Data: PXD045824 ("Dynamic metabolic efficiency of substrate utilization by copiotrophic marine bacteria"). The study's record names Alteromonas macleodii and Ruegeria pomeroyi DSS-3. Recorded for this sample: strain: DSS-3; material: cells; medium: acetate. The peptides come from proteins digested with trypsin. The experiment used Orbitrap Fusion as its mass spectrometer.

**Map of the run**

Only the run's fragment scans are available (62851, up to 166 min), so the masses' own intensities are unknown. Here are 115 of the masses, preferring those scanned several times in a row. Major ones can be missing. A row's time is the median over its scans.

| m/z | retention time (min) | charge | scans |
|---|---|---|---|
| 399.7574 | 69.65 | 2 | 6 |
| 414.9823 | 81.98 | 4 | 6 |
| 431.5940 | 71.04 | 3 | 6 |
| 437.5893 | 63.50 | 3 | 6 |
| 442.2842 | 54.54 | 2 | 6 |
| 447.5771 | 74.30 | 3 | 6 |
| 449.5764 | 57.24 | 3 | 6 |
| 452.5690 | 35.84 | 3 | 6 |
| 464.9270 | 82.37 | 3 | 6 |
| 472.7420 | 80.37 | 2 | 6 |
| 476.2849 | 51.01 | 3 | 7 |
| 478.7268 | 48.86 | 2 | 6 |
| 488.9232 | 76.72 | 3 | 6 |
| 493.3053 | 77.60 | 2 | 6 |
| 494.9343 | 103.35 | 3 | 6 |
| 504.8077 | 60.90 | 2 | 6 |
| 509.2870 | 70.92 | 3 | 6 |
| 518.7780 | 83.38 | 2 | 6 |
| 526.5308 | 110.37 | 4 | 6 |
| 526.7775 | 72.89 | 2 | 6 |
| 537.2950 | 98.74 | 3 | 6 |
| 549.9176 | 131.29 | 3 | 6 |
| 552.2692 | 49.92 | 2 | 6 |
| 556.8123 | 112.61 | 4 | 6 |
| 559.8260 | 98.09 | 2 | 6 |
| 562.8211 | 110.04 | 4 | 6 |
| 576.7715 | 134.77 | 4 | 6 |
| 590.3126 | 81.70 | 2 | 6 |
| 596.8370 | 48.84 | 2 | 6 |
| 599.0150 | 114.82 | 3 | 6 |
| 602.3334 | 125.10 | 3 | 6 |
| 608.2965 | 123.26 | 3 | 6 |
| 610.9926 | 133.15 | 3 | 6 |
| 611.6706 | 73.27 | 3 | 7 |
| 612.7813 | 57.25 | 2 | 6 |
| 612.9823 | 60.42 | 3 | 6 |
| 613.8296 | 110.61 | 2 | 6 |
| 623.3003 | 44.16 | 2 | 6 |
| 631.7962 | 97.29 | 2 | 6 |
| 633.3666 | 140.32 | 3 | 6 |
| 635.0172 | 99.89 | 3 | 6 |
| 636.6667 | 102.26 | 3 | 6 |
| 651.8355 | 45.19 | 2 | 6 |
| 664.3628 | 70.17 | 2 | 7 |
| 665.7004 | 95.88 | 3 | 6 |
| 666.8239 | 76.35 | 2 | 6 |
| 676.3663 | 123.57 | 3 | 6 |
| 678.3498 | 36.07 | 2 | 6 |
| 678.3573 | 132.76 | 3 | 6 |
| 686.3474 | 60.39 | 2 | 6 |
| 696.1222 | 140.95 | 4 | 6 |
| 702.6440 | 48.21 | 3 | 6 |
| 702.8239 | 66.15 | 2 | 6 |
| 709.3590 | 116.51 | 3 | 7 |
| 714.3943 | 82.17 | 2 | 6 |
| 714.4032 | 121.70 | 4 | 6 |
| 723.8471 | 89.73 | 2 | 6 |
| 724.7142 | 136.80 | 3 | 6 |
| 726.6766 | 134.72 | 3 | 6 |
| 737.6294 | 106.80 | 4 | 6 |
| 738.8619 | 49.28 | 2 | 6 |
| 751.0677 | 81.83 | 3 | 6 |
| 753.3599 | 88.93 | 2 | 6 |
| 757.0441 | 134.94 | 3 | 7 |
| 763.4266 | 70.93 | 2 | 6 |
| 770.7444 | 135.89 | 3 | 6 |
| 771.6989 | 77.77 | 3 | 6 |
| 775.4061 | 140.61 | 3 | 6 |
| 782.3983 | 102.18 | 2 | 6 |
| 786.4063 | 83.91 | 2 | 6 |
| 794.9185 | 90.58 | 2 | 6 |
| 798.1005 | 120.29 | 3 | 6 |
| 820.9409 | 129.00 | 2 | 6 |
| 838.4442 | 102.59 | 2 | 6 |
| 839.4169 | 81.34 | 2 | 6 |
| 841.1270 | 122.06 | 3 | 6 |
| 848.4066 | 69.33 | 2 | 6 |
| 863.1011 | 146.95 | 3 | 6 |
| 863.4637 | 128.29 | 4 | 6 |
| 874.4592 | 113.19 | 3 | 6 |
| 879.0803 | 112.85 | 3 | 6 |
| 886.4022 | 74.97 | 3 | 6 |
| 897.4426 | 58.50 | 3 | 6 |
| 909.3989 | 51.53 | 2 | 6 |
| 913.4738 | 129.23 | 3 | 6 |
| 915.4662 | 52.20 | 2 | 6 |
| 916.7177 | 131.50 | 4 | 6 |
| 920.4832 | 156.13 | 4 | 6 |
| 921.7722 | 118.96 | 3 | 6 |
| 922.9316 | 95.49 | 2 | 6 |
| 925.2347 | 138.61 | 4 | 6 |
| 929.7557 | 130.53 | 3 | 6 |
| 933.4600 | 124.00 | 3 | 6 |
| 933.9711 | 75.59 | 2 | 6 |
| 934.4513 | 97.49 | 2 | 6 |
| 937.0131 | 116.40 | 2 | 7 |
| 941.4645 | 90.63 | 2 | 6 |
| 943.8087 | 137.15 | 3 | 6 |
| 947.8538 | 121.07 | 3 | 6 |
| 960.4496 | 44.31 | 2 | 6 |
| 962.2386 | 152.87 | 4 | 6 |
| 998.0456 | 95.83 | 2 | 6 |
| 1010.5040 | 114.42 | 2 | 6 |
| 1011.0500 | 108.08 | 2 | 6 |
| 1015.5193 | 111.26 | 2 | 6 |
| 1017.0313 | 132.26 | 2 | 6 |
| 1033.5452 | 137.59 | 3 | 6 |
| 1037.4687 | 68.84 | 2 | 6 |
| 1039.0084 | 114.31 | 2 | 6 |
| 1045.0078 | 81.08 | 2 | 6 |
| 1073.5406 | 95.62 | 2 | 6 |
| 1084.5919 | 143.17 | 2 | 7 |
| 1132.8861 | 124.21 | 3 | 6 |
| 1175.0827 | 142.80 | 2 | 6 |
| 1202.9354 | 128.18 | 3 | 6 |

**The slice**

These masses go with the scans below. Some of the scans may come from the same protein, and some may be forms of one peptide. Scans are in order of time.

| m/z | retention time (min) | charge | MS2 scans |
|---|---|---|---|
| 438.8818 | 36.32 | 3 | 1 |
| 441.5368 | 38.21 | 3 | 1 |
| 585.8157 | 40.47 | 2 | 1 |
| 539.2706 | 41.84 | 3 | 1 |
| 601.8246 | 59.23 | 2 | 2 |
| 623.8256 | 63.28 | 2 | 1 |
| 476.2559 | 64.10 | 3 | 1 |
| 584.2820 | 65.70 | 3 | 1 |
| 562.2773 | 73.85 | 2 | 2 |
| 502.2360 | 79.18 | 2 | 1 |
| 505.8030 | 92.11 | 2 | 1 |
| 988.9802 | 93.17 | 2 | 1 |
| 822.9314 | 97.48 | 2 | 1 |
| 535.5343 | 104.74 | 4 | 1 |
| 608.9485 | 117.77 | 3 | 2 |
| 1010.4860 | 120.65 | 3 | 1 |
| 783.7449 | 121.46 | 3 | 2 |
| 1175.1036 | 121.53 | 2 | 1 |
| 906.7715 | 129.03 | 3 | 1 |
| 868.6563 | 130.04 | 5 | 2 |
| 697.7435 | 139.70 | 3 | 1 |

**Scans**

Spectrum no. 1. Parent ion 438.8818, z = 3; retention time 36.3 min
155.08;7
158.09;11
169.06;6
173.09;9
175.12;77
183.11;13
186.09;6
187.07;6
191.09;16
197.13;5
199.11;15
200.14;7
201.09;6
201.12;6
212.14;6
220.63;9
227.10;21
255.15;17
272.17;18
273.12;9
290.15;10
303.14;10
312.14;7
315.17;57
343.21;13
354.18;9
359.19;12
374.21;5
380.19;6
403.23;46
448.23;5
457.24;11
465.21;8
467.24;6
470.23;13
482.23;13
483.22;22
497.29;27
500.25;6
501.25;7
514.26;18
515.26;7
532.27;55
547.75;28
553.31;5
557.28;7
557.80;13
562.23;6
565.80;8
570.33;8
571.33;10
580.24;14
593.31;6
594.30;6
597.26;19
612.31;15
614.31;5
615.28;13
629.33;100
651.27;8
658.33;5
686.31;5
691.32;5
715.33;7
Best candidate: EGKGENAPEIDR (prob. 0.99)
Peak identities: 175.12 = y1 +R | 403.23 = y3 +ID | 532.27 = y4 +E | 629.33 = y5 +P | 187.07 = b2 +EG | 315.17 = b3 +K | 615.28 = b6 +GEN | 686.31 = b7 +A | 158.09 = y1-NH3 | 273.12 = y2-NH3 | 514.26 = y4-H2O | 169.06 = b2-H2O | 354.18 = b4-H2O | 483.22 = b5-H2O | 597.26 = b6-H2O | 186.09 = NA internal | 199.11 = PE-CO internal | 227.10 = PE internal

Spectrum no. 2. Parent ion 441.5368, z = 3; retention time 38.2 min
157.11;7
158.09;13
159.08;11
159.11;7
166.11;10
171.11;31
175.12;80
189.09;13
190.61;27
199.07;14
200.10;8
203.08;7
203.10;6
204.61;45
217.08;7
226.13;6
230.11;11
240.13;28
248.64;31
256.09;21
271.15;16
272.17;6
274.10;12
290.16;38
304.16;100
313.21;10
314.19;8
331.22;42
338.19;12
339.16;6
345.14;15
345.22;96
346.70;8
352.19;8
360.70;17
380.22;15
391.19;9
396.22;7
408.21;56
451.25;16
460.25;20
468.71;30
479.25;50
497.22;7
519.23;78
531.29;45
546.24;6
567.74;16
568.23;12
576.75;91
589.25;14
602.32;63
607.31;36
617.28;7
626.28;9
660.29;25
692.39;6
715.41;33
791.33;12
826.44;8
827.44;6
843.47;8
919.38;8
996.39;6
Best candidate: AVDTGAMAC[+57.0215]DRR (prob. 0.99)
Peak identities: 175.12 = y1 +R | 331.22 = y2 +R | 166.11 = y2 2+ | 339.16 = y5 2+ +AC[+57.0215]D | 468.71 = y8 2+ +GAM | 519.23 = y9 2+ +T | 576.75 = y10 2+ +D | 626.28 = y11 2+ +V | 171.11 = b2 +AV | 157.11 = y1-H2O | 158.09 = y1-NH3 | 313.21 = y2-H2O | 314.19 = y2-NH3 | 589.25 = y4-NH3 | 660.29 = y5-NH3 | 791.33 = y6-NH3 | 919.38 = y8-NH3 | 567.74 = y10-H2O 2+ | 568.23 = y10-NH3 2+ | 617.28 = y11-H2O 2+ | 230.11 = TGA internal | 256.09 = DTG-H2O internal | 274.10 = DTG internal | 345.14 = DTGA internal
Apparently also in the isolation window: RNHAQLAADGIR, charge 3, m/z 441.24; its peaks: 271.15 = b2 | 345.22 = y3 | 408.21 = b3 | 460.25 = y4 | 479.25 = b4 | 531.29 = y5 | 602.32 = y6 | 607.31 = b5 | 715.41 = y7 | 843.47 = y8

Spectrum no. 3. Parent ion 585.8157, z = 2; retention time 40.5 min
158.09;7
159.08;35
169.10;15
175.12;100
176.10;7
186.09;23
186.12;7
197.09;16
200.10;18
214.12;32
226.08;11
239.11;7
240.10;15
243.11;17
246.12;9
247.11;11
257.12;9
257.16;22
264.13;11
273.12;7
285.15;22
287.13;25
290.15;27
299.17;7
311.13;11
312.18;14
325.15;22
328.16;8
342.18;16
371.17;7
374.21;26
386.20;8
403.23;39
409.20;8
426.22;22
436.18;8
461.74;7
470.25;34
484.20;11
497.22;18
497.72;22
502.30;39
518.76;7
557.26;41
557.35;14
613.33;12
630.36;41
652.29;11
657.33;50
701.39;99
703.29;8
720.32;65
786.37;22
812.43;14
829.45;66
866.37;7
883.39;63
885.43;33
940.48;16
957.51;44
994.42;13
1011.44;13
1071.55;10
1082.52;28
Best candidate: VNQQAQVIDR (prob. 0.99)
Peak identities: 175.12 = y1 +R | 290.15 = y2 +D | 403.23 = y3 +I | 502.30 = y4 +V | 630.36 = y5 +Q | 701.39 = y6 +A | 829.45 = y7 +Q | 957.51 = y8 +Q | 1071.55 = y9 +N | 214.12 = b2 +VN | 342.18 = b3 +Q | 158.09 = y1-NH3 | 273.12 = y2-NH3 | 386.20 = y3-NH3 | 613.33 = y5-NH3 | 812.43 = y7-NH3 | 940.48 = y8-NH3 | 470.25 = y8-H2O 2+ | 197.09 = b2-NH3 | 325.15 = b3-NH3 | 186.12 = a2 | 200.10 = QA internal | 243.11 = NQ internal | 257.12 = QQ internal | 299.17 = AQV internal | 328.16 = QQA internal | 371.17 = NQQ internal
Apparently also in the isolation window: SAQYYMNHR, charge 2, m/z 585.26; its peaks: 159.08 = b2 | 287.13 = b3 | 312.18 = y2 | 426.22 = y3 | 557.26 = y4 | 720.32 = y5 | 883.39 = y6 | 1011.44 = y7

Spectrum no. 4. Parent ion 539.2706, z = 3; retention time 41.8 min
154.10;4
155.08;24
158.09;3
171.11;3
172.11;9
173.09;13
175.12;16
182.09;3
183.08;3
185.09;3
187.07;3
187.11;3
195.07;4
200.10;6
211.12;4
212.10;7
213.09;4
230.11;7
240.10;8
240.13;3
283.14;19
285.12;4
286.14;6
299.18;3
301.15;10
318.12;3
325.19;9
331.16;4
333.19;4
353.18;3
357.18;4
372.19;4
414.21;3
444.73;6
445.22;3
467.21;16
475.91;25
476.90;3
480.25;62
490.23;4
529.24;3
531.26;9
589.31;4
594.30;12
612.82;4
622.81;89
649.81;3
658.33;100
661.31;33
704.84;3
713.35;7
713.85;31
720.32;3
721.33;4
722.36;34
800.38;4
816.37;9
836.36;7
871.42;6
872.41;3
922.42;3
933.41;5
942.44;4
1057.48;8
Best candidate: ATQAGIDAARPGATC[+57.0215]R (prob. 0.99)
Peak identities: 175.12 = y1 +R | 661.31 = y6 | 331.16 = y6 2+ | 444.73 = y8 2+ +AR | 480.25 = y9 2+ +A | 594.30 = y11 2+ +ID | 622.81 = y12 2+ +G | 658.33 = y13 2+ +A | 722.36 = y14 2+ +Q | 173.09 = b2 +AT | 301.15 = b3 +Q | 372.19 = b4 +A | 158.09 = y1-NH3 | 318.12 = y2-NH3 | 800.38 = y7-NH3 | 871.42 = y8-NH3 | 1057.48 = y10-NH3 | 529.24 = y10-NH3 2+ | 649.81 = y13-NH3 2+ | 713.35 = y14-H2O 2+ | 713.85 = y14-NH3 2+ | 155.08 = b2-H2O | 283.14 = b3-H2O | 171.11 = GI internal | 172.11 = QA-CO internal | 187.07 = DA internal | 200.10 = QA internal | 212.10 = TQ-H2O internal | 230.11 = TQ internal | 286.14 = GID internal | 357.18 = AGID internal

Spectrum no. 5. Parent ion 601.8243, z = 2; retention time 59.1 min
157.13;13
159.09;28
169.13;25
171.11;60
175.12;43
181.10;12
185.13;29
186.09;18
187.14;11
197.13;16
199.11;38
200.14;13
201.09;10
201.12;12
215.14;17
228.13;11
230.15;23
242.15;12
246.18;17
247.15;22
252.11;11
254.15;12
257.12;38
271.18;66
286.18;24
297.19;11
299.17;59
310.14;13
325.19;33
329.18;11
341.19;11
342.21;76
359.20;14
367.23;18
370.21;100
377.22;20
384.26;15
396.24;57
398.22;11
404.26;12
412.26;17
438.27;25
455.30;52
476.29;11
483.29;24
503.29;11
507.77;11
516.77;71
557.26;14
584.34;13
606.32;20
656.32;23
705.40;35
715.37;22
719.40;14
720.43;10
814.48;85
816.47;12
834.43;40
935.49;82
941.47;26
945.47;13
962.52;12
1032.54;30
Best candidate: AVPTETQVMVK (prob. 0.99)
Peak identities: 246.18 = y2 +VK | 377.22 = y3 +M | 476.29 = y4 +V | 705.40 = y6 +TQ | 834.43 = y7 +E | 935.49 = y8 +T | 1032.54 = y9 +P | 516.77 = y9 2+ | 171.11 = b2 +AV | 507.77 = y9-H2O 2+ | 329.18 = TQV internal | 656.32 = PTETQV internal

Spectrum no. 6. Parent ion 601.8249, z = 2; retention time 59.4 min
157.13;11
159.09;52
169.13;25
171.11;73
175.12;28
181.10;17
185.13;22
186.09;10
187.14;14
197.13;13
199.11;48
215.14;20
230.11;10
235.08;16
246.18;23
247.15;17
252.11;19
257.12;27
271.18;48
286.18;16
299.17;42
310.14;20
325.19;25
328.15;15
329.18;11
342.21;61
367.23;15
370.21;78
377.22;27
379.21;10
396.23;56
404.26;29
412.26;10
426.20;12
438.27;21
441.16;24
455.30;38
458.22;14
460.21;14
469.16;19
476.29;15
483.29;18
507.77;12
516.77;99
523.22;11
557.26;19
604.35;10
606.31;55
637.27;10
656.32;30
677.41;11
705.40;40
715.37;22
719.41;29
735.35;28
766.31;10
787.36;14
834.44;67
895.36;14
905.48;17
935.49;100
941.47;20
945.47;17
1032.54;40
Same precursor as scan 5 and at about the same time. Recurring here: that scan's y2, y3, y4, y6, y7, y8, y9 and y9 2+.
Best candidate: AVPTETQVMVK (prob. 0.99)
Peak identities: 246.18 = y2 +VK | 377.22 = y3 +M | 476.29 = y4 +V | 604.35 = y5 +Q | 705.40 = y6 +T | 834.44 = y7 +E | 935.49 = y8 +T | 1032.54 = y9 +P | 516.77 = y9 2+ | 171.11 = b2 +AV | 507.77 = y9-H2O 2+ | 310.14 = PTE-H2O internal | 328.15 = PTE internal | 329.18 = TQV internal | 458.22 = ETQV internal | 557.26 = PTETQ internal | 656.32 = PTETQV internal

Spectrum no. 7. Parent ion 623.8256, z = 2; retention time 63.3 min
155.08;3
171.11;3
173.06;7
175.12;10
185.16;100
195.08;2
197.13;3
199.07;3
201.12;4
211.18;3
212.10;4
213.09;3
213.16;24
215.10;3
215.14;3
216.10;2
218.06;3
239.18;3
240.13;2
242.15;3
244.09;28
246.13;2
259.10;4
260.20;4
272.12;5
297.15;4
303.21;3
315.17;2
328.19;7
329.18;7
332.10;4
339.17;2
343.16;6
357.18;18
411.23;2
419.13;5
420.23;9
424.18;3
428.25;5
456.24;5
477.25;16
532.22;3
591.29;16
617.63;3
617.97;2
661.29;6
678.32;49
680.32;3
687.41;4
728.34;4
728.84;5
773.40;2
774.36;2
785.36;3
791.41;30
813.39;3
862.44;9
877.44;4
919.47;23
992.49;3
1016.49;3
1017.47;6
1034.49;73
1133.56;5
Best candidate: LVDGAISNGC[+57.0215]LK (prob. 0.99)
Peak identities: 260.20 = y2 +LK | 420.23 = y3 +C[+57.0215] | 477.25 = y4 +G | 591.29 = y5 +N | 678.32 = y6 +S | 791.41 = y7 +I | 862.44 = y8 +A | 919.47 = y9 +G | 1034.49 = y10 +D | 1133.56 = y11 +V | 213.16 = b2 +LV | 328.19 = b3 +D | 456.24 = b5 +GA | 773.40 = y7-H2O | 1016.49 = y10-H2O | 1017.47 = y10-NH3 | 185.16 = a2 | 428.25 = a5 | 173.06 = DG internal | 201.12 = IS internal | 215.10 = VD internal | 218.06 = GC[+57.0215] internal | 242.15 = GAI internal | 244.09 = DGA internal | 259.10 = SNG internal | 272.12 = VDG internal | 297.15 = ISN-H2O internal | 315.17 = ISN internal | 329.18 = GAIS internal | 332.10 = NGC[+57.0215] internal | 343.16 = VDGA internal | 357.18 = DGAI internal | 419.13 = SNGC[+57.0215] internal

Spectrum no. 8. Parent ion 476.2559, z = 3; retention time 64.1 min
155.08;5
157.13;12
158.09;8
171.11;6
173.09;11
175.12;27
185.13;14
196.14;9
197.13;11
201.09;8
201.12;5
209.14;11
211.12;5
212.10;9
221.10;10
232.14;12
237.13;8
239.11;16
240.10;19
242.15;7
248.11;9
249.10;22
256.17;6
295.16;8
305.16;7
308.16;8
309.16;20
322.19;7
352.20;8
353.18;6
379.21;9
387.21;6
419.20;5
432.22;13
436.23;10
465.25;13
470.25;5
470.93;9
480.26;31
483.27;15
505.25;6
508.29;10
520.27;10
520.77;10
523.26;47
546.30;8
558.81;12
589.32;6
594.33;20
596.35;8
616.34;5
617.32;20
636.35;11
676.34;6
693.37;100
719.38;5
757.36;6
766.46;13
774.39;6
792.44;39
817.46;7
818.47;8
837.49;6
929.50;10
Best candidate: QQIQHVGISNFR (prob. 0.99)
Peak identities: 175.12 = y1 +R | 322.19 = y2 +F | 436.23 = y3 +N | 523.26 = y4 +S | 636.35 = y5 +I | 693.37 = y6 +G | 792.44 = y7 +V | 929.50 = y8 +H | 465.25 = y8 2+ | 158.09 = y1-NH3 | 305.16 = y2-NH3 | 419.20 = y3-NH3 | 505.25 = y4-H2O | 676.34 = y6-NH3 | 520.27 = y9-H2O 2+ | 239.11 = b2-H2O | 240.10 = b2-NH3 | 352.20 = b3-H2O | 353.18 = b3-NH3 | 480.26 = b4-H2O | 617.32 = b5-H2O | 309.16 = b5-H2O 2+ | 774.39 = b7-NH3 | 387.21 = b7-H2O 2+ | 470.25 = p-H2O 3+ | 171.11 = GI internal | 201.12 = IS internal | 209.14 = HV-CO internal | 237.13 = HV internal | 242.15 = QI internal | 379.21 = IQH internal | 520.77 = y9-H2O 2+ M+1

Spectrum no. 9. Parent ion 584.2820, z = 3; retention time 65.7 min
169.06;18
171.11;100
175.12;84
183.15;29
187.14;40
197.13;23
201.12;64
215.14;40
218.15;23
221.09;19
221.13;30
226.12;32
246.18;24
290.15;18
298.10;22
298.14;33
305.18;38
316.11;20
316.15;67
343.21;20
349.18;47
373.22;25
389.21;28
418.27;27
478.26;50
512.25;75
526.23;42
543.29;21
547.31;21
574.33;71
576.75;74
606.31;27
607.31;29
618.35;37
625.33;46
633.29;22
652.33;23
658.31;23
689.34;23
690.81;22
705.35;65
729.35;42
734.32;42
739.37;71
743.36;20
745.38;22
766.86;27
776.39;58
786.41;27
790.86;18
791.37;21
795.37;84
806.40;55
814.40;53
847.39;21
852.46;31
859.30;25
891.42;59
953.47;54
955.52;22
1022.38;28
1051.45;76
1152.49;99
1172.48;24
Best candidate: AVLSDITC[+57.0215]DSDGKVDR (prob. 0.99)
Peak identities: 175.12 = y1 +R | 290.15 = y2 +D | 389.21 = y3 +V | 574.33 = y5 +GK | 776.39 = y7 +SD | 891.42 = y8 +D | 1051.45 = y9 +C[+57.0215] | 526.23 = y9 2+ | 1152.49 = y10 +T | 576.75 = y10 2+ | 633.29 = y11 2+ +I | 690.81 = y12 2+ +D | 734.32 = y13 2+ +S | 790.86 = y14 2+ +L | 171.11 = b2 +AV | 298.14 = LSD-H2O internal | 316.15 = LSD internal | 791.37 = y14 2+ M+1
Apparently also in the isolation window: YGNDDRDADLAELSAK, charge 3, m/z 584.94; its peaks: 218.15 = y2 | 221.09 = b2 | 305.18 = y3 | 418.27 = y4 | 547.31 = y5 | 618.35 = y6 | 1022.38 = b9

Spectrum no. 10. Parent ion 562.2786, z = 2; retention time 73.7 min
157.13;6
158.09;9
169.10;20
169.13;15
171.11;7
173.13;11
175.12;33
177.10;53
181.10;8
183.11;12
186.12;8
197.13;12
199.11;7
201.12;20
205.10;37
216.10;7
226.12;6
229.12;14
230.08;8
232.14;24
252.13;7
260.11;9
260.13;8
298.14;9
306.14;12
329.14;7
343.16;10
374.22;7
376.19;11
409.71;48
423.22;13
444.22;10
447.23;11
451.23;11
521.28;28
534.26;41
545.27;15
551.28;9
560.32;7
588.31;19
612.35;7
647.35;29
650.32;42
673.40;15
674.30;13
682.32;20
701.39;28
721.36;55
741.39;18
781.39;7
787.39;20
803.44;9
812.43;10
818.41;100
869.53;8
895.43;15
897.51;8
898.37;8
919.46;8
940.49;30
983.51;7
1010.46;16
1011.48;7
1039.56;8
Best candidate: GFTPAEFQAR (prob. 0.99)
Peak identities: 175.12 = y1 +R | 374.22 = y3 +QA | 521.28 = y4 +F | 650.32 = y5 +E | 721.36 = y6 +A | 818.41 = y7 +P | 409.71 = y7 2+ | 919.46 = y8 +T | 205.10 = b2 +GF | 306.14 = b3 +T | 158.09 = y1-NH3 | 451.23 = y8-H2O 2+ | 177.10 = a2 | 169.10 = PA internal | 171.11 = TP-CO internal | 181.10 = TP-H2O internal | 199.11 = TP internal | 298.14 = PAE internal
Apparently also in the isolation window: IDNVMQFEK, charge 2, m/z 562.28; its peaks: 229.12 = b2 | 343.16 = b3 | 423.22 = y3 | 551.28 = y4 | 682.32 = y5 | 781.39 = y6 | 895.43 = y7 | 1010.46 = y8

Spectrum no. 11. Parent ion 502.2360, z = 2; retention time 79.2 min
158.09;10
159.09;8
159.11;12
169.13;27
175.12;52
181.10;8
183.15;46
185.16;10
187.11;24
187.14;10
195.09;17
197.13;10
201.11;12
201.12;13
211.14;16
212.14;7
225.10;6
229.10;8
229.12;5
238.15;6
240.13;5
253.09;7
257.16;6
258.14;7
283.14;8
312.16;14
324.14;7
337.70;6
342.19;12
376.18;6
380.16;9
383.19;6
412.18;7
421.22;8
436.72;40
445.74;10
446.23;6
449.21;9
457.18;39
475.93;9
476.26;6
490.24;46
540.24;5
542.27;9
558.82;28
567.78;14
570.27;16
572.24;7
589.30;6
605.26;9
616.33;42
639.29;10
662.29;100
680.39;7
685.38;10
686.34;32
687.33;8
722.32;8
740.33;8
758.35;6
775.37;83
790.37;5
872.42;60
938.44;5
Best candidate: MPLGDWER (prob. 0.99)
Peak identities: 175.12 = y1 +R | 490.24 = y3 +WE | 605.26 = y4 +D | 662.29 = y5 +G | 775.37 = y6 +L | 872.42 = y7 +P | 436.72 = y7 2+ | 229.10 = b2 +MP | 342.19 = b3 +L | 158.09 = y1-NH3 | 758.35 = y6-NH3 | 201.11 = a2 | 183.15 = PL-CO internal | 211.14 = PL internal | 383.19 = PLGD internal | 159.09 = imm W

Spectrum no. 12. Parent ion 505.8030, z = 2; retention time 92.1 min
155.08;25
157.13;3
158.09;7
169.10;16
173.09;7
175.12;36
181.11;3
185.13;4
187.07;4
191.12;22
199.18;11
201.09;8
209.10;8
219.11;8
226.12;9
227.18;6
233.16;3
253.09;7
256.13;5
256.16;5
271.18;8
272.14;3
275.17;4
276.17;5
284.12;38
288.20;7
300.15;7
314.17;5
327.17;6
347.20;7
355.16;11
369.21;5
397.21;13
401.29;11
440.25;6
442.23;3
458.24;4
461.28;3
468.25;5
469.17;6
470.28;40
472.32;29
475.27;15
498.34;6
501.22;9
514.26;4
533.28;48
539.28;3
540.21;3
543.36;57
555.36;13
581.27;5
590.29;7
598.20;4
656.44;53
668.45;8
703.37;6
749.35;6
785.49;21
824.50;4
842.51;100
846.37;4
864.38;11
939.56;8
Best candidate: APGELAAILR (prob. 0.99)
Peak identities: 175.12 = y1 +R | 288.20 = y2 +L | 401.29 = y3 +I | 472.32 = y4 +A | 543.36 = y5 +A | 656.44 = y6 +L | 785.49 = y7 +E | 842.51 = y8 +G | 939.56 = y9 +P | 470.28 = y9 2+ | 169.10 = b2 +AP | 226.12 = b3 +G | 355.16 = b4 +E | 468.25 = b5 +L | 539.28 = b6 +A | 158.09 = y1-NH3 | 271.18 = y2-NH3 | 824.50 = y8-H2O | 461.28 = y9-H2O 2+ | 327.17 = a4 | 440.25 = a5 | 155.08 = PG internal | 157.13 = LA-CO internal | 185.13 = LA internal | 187.07 = GE internal | 199.18 = IL-CO internal | 227.18 = IL internal | 256.16 = LAA internal | 284.12 = PGE internal | 300.15 = GEL internal | 314.17 = ELA internal | 397.21 = PGEL internal

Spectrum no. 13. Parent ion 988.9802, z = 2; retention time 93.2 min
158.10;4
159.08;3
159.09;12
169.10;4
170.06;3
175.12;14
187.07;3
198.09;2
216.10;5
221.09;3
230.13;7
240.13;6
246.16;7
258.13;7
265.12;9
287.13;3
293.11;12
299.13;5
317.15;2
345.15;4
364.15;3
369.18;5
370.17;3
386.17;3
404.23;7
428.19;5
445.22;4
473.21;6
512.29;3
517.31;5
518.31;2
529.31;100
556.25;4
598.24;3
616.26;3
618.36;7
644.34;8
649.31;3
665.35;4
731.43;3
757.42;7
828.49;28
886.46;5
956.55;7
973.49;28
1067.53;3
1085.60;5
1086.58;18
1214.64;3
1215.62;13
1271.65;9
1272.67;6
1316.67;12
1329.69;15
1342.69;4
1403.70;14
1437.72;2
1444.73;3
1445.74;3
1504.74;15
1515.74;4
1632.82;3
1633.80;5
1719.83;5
Best candidate: WASGATSTEISELDPSVAR (prob. 0.99)
Peak identities: 175.12 = y1 +R | 246.16 = y2 +A | 529.31 = y5 +PSV | 644.34 = y6 +D | 757.42 = y7 +L | 886.46 = y8 +E | 973.49 = y9 +S | 1086.58 = y10 +I | 1215.62 = y11 +E | 1316.67 = y12 +T | 1403.70 = y13 +S | 1504.74 = y14 +T | 1632.82 = y16 +GA | 1719.83 = y17 +S | 258.13 = b2 +WA | 345.15 = b3 +S | 473.21 = b5 +GA | 512.29 = y5-NH3 | 556.25 = b6-H2O | 230.13 = a2 | 445.22 = a5 | 159.08 = AS internal | 198.09 = ASG-H2O internal | 216.10 = ASG internal | 287.13 = ASGA internal | 317.15 = SGAT internal | 159.09 = imm W

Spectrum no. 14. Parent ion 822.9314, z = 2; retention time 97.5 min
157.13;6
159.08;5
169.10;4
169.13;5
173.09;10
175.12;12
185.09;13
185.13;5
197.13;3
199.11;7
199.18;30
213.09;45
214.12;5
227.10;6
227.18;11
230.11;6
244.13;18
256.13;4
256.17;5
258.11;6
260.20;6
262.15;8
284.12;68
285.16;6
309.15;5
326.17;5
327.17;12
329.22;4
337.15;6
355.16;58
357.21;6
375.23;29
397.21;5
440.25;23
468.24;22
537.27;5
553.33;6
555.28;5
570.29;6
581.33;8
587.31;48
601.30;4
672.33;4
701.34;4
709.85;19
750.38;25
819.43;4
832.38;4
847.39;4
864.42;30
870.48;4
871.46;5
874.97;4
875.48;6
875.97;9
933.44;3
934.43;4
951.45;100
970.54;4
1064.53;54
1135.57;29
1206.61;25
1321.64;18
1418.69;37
Best candidate: LLPDAALSNYPDLSR (prob. 0.99)
Peak identities: 175.12 = y1 +R | 262.15 = y2 +S | 375.23 = y3 +L | 587.31 = y5 +PD | 750.38 = y6 +Y | 864.42 = y7 +N | 951.45 = y8 +S | 1064.53 = y9 +L | 1135.57 = y10 +A | 1206.61 = y11 +A | 1321.64 = y12 +D | 1418.69 = y13 +P | 709.85 = y13 2+ | 227.18 = b2 +LL | 581.33 = b6 | 570.29 = y5-NH3 | 847.39 = y7-NH3 | 933.44 = y8-H2O | 934.43 = y8-NH3 | 199.18 = a2 | 553.33 = a6 | 157.13 = AL-CO internal | 185.09 = PD-CO internal | 185.13 = AL internal | 213.09 = PD internal | 256.17 = AAL internal | 258.11 = DAA internal | 284.12 = PDA internal | 326.17 = LPD internal | 355.16 = PDAA internal | 397.21 = LPDA internal | 468.24 = PDAAL internal | 555.28 = PDAALS internal

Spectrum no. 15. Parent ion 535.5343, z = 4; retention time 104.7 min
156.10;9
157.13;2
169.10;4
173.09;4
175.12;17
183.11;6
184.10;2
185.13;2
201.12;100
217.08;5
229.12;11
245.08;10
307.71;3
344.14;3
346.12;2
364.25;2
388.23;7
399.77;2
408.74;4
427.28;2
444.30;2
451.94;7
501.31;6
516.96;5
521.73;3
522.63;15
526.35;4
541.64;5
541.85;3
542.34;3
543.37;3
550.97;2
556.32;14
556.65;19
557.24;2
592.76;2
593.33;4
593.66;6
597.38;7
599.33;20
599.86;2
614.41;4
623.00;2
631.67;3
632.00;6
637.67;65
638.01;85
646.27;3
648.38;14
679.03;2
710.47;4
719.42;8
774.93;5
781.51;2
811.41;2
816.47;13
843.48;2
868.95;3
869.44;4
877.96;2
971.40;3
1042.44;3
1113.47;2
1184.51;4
Best candidate: DIDETPDRDAAAAALAVLRR (prob. 0.99)
Peak identities: 175.12 = y1 +R | 444.30 = y3 +LR | 543.37 = y4 +V | 614.41 = y5 +A | 307.71 = y5 2+ | 364.25 = y6 2+ +L | 399.77 = y7 2+ +A | 541.85 = y11 2+ | 451.94 = y13 3+ +RD | 522.63 = y15 3+ +PD | 556.32 = y16 3+ +T | 599.33 = y17 3+ +E | 637.67 = y18 3+ +D | 229.12 = b2 +DI | 344.14 = b3 +D | 427.28 = y3-NH3 | 526.35 = y4-NH3 | 597.38 = y5-NH3 | 710.47 = y6-NH3 | 781.51 = y7-NH3 | 774.93 = y15-NH3 2+ | 201.12 = a2 | 157.13 = AL-CO internal | 185.13 = AL internal | 217.08 = DE-CO internal | 245.08 = DE internal | 346.12 = DET internal | 556.65 = y16 3+ M+1 | 638.01 = y18 3+ M+1

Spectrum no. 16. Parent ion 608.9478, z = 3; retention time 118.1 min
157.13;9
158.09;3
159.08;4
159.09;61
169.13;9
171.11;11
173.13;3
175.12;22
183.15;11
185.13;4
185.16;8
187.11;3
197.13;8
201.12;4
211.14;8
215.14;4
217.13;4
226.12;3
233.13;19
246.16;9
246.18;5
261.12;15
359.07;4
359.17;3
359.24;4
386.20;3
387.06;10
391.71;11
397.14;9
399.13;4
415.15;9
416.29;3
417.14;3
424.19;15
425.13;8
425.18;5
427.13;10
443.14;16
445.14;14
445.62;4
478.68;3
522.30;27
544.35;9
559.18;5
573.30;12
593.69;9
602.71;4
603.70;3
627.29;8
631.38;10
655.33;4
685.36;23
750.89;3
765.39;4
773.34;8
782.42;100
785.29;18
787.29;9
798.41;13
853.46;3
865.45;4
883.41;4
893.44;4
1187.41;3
Best candidate: none found

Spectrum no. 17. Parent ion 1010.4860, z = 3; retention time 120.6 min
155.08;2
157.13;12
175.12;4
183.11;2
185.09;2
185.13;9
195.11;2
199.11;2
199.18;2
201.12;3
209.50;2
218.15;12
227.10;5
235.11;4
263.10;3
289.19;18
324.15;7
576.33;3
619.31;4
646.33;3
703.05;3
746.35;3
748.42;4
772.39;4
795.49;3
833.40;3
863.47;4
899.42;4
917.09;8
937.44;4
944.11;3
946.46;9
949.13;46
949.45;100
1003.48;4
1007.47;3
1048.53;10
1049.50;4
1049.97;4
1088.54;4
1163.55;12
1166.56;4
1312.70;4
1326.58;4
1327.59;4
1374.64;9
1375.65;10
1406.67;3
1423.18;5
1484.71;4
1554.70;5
Best candidate: ALPPEFFQSLGYC[+57.0215]LDKDGNETASTVAAK (prob. 0.90)
Peak identities: 218.15 = y2 +AK | 289.19 = y3 +A | 576.33 = y6 +STV | 748.42 = y8 +TA | 1048.53 = y11 +GNE | 1163.55 = y12 +D | 646.33 = y13 2+ +K | 1406.67 = y14 +D | 1374.64 = y25 2+ | 1423.18 = y26 2+ +P | 185.13 = b2 +AL | 201.12 = y2-NH3 | 157.13 = a2 | 324.15 = PPE internal | 746.35 = PPEFFQ internal

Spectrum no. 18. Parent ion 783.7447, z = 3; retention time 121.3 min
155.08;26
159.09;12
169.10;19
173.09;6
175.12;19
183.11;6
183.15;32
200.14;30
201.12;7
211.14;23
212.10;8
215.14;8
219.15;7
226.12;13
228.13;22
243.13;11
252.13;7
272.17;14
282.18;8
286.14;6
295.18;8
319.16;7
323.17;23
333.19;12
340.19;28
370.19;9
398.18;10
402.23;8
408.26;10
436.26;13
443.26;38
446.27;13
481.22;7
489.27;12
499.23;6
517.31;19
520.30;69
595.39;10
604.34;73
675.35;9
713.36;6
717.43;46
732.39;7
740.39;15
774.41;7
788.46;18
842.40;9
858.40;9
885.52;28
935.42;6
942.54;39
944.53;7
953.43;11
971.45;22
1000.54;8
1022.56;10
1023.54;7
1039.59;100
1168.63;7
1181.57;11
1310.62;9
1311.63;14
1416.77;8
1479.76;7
Best candidate: GPGWTTIEEPLEPGPALSALSAR (prob. 0.90)
Peak identities: 175.12 = y1 +R | 333.19 = y3 +SA | 446.27 = y4 +L | 517.31 = y5 +A | 604.34 = y6 +S | 717.43 = y7 +L | 788.46 = y8 +A | 885.52 = y9 +P | 443.26 = y9 2+ | 942.54 = y10 +G | 1039.59 = y11 +P | 520.30 = y11 2+ | 1168.63 = y12 +E | 732.39 = y21 3+ | 155.08 = b2 +GP | 212.10 = b3 +G | 398.18 = b4 +W | 499.23 = b5 +T | 713.36 = b7 +TI | 842.40 = b8 +E | 971.45 = b9 +E | 1181.57 = b11 +PL | 1310.62 = b12 +E | 1022.56 = y11-NH3 | 481.22 = b5-H2O | 370.19 = a4 | 169.10 = PA internal | 183.11 = LS-H2O internal | 183.15 = PL-CO internal | 201.12 = LS internal | 211.14 = PL internal | 215.14 = TI internal | 226.12 = GPA internal | 243.13 = IE internal | 252.13 = PGP internal | 282.18 = PAL internal | 323.17 = PGPA internal | 340.19 = EPL internal | 436.26 = PGPAL internal | 159.09 = imm W | 1311.63 = b12 M+1

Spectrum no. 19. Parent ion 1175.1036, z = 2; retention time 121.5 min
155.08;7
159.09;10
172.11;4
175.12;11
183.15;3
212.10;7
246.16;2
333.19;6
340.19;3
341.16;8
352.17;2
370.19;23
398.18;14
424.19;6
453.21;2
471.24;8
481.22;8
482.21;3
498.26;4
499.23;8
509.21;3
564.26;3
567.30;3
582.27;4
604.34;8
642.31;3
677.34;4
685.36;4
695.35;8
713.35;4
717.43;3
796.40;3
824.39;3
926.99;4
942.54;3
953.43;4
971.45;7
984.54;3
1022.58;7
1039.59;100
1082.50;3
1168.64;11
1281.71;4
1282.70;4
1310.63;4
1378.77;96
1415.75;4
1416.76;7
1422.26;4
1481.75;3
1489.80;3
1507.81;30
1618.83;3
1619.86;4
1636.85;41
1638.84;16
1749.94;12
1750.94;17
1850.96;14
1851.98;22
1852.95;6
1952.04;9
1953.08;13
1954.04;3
The same neutral mass as scan 18, in a different charge state and at about the same time. The peaks in common include that scan's b12, y1, y3, y6, y7, y10, y11 and y12.
Best candidate: GPGWTTIEEPLEPGPALSALSAR (prob. 0.99)
Peak identities: 175.12 = y1 +R | 246.16 = y2 +A | 333.19 = y3 +S | 604.34 = y6 +SAL | 717.43 = y7 +L | 942.54 = y10 +GPA | 1039.59 = y11 +P | 1168.64 = y12 +E | 1281.71 = y13 +L | 1378.77 = y14 +P | 1507.81 = y15 +E | 1636.85 = y16 +E | 1749.94 = y17 +I | 1850.96 = y18 +T | 1952.04 = y19 +T | 155.08 = b2 +GP | 212.10 = b3 +G | 398.18 = b4 +W | 499.23 = b5 +T | 713.35 = b7 +TI | 971.45 = b9 +EE | 1310.63 = b12 +PLE | 1022.58 = y11-NH3 | 1489.80 = y15-H2O | 1618.83 = y16-H2O | 481.22 = b5-H2O | 582.27 = b6-H2O | 695.35 = b7-H2O | 824.39 = b8-H2O | 953.43 = b9-H2O | 370.19 = a4 | 471.24 = a5 | 685.36 = a7 | 340.19 = EPL internal | 341.16 = PGW internal | 159.09 = imm W | 1750.94 = y17 M+1

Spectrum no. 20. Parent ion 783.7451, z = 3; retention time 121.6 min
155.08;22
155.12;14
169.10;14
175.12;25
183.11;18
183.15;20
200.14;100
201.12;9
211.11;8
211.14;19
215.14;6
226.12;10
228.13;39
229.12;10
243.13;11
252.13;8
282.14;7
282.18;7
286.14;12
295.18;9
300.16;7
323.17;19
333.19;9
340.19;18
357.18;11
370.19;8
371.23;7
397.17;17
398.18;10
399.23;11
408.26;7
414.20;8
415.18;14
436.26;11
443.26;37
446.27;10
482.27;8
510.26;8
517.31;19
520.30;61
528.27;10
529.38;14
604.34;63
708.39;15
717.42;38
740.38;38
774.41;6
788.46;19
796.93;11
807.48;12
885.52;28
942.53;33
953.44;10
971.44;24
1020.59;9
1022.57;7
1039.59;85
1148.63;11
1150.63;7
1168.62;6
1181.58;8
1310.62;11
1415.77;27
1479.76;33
The same precursor as scan 18 and at about the same time. Recurring here: that scan's y7, y8, y9, y9 2+, y10, y11, y11 2+ and y12.
Best candidate: GPGWTTIEEPLEPGPALSALSAR (prob. 0.90)
Peak identities: 175.12 = y1 +R | 333.19 = y3 +SA | 446.27 = y4 +L | 517.31 = y5 +A | 604.34 = y6 +S | 717.42 = y7 +L | 788.46 = y8 +A | 885.52 = y9 +P | 443.26 = y9 2+ | 942.53 = y10 +G | 1039.59 = y11 +P | 520.30 = y11 2+ | 1168.62 = y12 +E | 155.08 = b2 +GP | 398.18 = b4 +GW | 971.44 = b9 | 1181.58 = b11 +PL | 1310.62 = b12 +E | 1150.63 = y12-H2O | 953.44 = b9-H2O | 370.19 = a4 | 169.10 = PA internal | 183.11 = LS-H2O internal | 183.15 = PL-CO internal | 201.12 = LS internal | 211.14 = PL internal | 215.14 = TI internal | 226.12 = GPA internal | 243.13 = IE internal | 252.13 = PGP internal | 282.18 = PAL internal | 323.17 = PGPA internal | 340.19 = EPL internal | 436.26 = PGPAL internal

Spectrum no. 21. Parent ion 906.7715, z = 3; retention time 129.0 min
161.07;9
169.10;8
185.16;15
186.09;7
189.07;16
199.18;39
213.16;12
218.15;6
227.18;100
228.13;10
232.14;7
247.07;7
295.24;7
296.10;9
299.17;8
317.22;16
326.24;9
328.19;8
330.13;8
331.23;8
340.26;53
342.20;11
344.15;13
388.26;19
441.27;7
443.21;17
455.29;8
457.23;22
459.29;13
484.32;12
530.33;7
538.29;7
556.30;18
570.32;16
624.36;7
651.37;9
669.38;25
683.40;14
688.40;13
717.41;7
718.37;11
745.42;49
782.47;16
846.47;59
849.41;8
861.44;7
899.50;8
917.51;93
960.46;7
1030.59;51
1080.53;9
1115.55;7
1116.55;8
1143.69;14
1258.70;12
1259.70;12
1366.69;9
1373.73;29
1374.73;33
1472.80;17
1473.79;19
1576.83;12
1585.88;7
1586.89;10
Best candidate: none found

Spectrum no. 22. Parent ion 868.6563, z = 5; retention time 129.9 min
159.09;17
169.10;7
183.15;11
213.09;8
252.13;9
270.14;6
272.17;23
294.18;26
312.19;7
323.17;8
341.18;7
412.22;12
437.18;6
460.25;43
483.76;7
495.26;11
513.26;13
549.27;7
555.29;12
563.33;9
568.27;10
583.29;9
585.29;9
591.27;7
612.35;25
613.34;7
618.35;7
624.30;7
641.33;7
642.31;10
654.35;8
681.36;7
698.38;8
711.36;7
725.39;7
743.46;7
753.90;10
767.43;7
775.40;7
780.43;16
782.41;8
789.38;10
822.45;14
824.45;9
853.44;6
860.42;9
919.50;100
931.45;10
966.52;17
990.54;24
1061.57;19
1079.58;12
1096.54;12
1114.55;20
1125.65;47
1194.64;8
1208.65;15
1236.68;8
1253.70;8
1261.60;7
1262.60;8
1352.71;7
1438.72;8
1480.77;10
Best candidate: unknown

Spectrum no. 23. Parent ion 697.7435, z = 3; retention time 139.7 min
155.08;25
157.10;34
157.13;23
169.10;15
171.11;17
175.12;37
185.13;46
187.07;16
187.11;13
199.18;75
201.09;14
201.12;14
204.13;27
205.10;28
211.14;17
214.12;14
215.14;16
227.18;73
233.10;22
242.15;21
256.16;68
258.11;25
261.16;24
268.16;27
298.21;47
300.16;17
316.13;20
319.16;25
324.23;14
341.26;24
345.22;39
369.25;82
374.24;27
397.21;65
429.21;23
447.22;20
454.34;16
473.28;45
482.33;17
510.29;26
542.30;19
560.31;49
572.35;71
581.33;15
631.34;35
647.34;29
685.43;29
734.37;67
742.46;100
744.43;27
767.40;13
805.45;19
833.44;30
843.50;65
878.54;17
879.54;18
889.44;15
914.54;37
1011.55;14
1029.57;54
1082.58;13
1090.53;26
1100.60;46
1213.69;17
Best candidate: LLAALPGLEIADATGLVQGLR (prob. 0.99)
Peak identities: 175.12 = y1 +R | 345.22 = y3 +GL | 473.28 = y4 +Q | 572.35 = y5 +V | 685.43 = y6 +L | 742.46 = y7 +G | 843.50 = y8 +T | 914.54 = y9 +A | 1029.57 = y10 +D | 1100.60 = y11 +A | 1213.69 = y12 +I | 805.45 = y16 2+ | 227.18 = b2 +LL | 298.21 = b3 +A | 369.25 = b4 +A | 482.33 = b5 +L | 878.54 = b9 | 1011.55 = y10-H2O | 542.30 = y11-NH3 2+ | 199.18 = a2 | 341.26 = a4 | 454.34 = a5 | 155.08 = PG internal | 157.13 = LA-CO internal | 171.11 = GL internal | 185.13 = LA internal | 187.07 = AD internal | 211.14 = LP internal | 256.16 = LAA internal | 258.11 = ADA internal | 268.16 = LPG internal | 300.16 = GLE internal | 397.21 = PGLE internal | 510.29 = PGLEI internal | 581.33 = PGLEIA internal | 879.54 = b9 M+1
Apparently also in the isolation window: TMTLLLQSLGAEVSSLQDGK, charge 3, m/z 697.70; its peaks: 204.13 = y2 | 233.10 = b2 | 319.16 = y3 | 447.22 = b4 | 560.31 = y5 | 647.34 = y6 | 734.37 = y7 | 833.44 = y8 | 1090.53 = y11

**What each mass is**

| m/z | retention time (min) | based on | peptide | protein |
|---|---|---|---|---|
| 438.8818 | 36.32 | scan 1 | EGKGENAPEIDR | Restriction endonuclease BglII (Q5LUX4) |
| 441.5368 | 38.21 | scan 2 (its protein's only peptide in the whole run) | AVDTGAMAC[+57.0215]DRR | phnI (rests on one peptide) |
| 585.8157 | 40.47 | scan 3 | VNQQAQVIDR | speA |
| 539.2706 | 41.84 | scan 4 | ATQAGIDAARPGATC[+57.0215]R | Aminopeptidase P family protein (A0A850LLN6) |
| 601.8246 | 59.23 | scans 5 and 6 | AVPTETQVMVK | folE2 |
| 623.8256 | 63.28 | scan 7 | LVDGAISNGC[+57.0215]LK | speA |
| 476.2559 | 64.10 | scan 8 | QQIQHVGISNFR | folE2 |
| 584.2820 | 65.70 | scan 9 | AVLSDITC[+57.0215]DSDGKVDR | speA |
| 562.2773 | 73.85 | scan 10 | GFTPAEFQAR | Aminopeptidase P family protein (A0A850LLN6) |
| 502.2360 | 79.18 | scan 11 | MPLGDWER | Aminopeptidase P family protein (A0A850LLN6) |
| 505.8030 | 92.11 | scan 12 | APGELAAILR | Restriction endonuclease BglII (Q5LUX4) |
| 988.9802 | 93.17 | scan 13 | WASGATSTEISELDPSVAR | folE2 |
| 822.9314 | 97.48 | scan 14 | LLPDAALSNYPDLSR | folE2 |
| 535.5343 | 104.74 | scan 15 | DIDETPDRDAAAAALAVLRR | folE2 |
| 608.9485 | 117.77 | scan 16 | no label | - |
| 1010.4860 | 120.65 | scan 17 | ALPPEFFQSLGYC[+57.0215]LDKDGNETASTVAAK | Restriction endonuclease BglII (Q5LUX4) |
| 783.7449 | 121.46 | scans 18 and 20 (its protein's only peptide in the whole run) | GPGWTTIEEPLEPGPALSALSAR | Bifunctional adenosylcobalamin biosynthesis protein (Q5LWD7) (rests on one peptide) |
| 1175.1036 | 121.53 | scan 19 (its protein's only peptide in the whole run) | GPGWTTIEEPLEPGPALSALSAR | Bifunctional adenosylcobalamin biosynthesis protein (Q5LWD7) (rests on one peptide) |
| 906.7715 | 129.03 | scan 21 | no label | - |
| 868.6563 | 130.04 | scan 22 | no label | - |
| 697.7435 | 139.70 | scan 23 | LLAALPGLEIADATGLVQGLR | Aminopeptidase P family protein (A0A850LLN6) |

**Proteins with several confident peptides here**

- Scans 1, 12 and 17: 3 peptides of Restriction endonuclease BglII (SPO0928, Q5LUX4). These scans cover residues 44-53, 104-115 and 172-199 of its 237 residues.
- Scans 3, 7 and 9: 3 peptides of Arginine decarboxylase (speA, Q5LVU3). These scans cover residues 133-142, 522-537 and 628-639 of its 661 residues.
- Scans 4, 10, 11 and 23: 4 peptides of Aminopeptidase P family protein (HW564_18825, A0A850LLN6). These scans cover residues 8-17, 131-159 and 281-296 of its 389 residues.
- Scans 5, 6, 8, 13, 14 and 15: 5 peptides of GTP cyclohydrolase FolE2 (folE2, Q5LTR1). These scans cover residues 7-60, 92-103 and 277-287 of its 367 residues.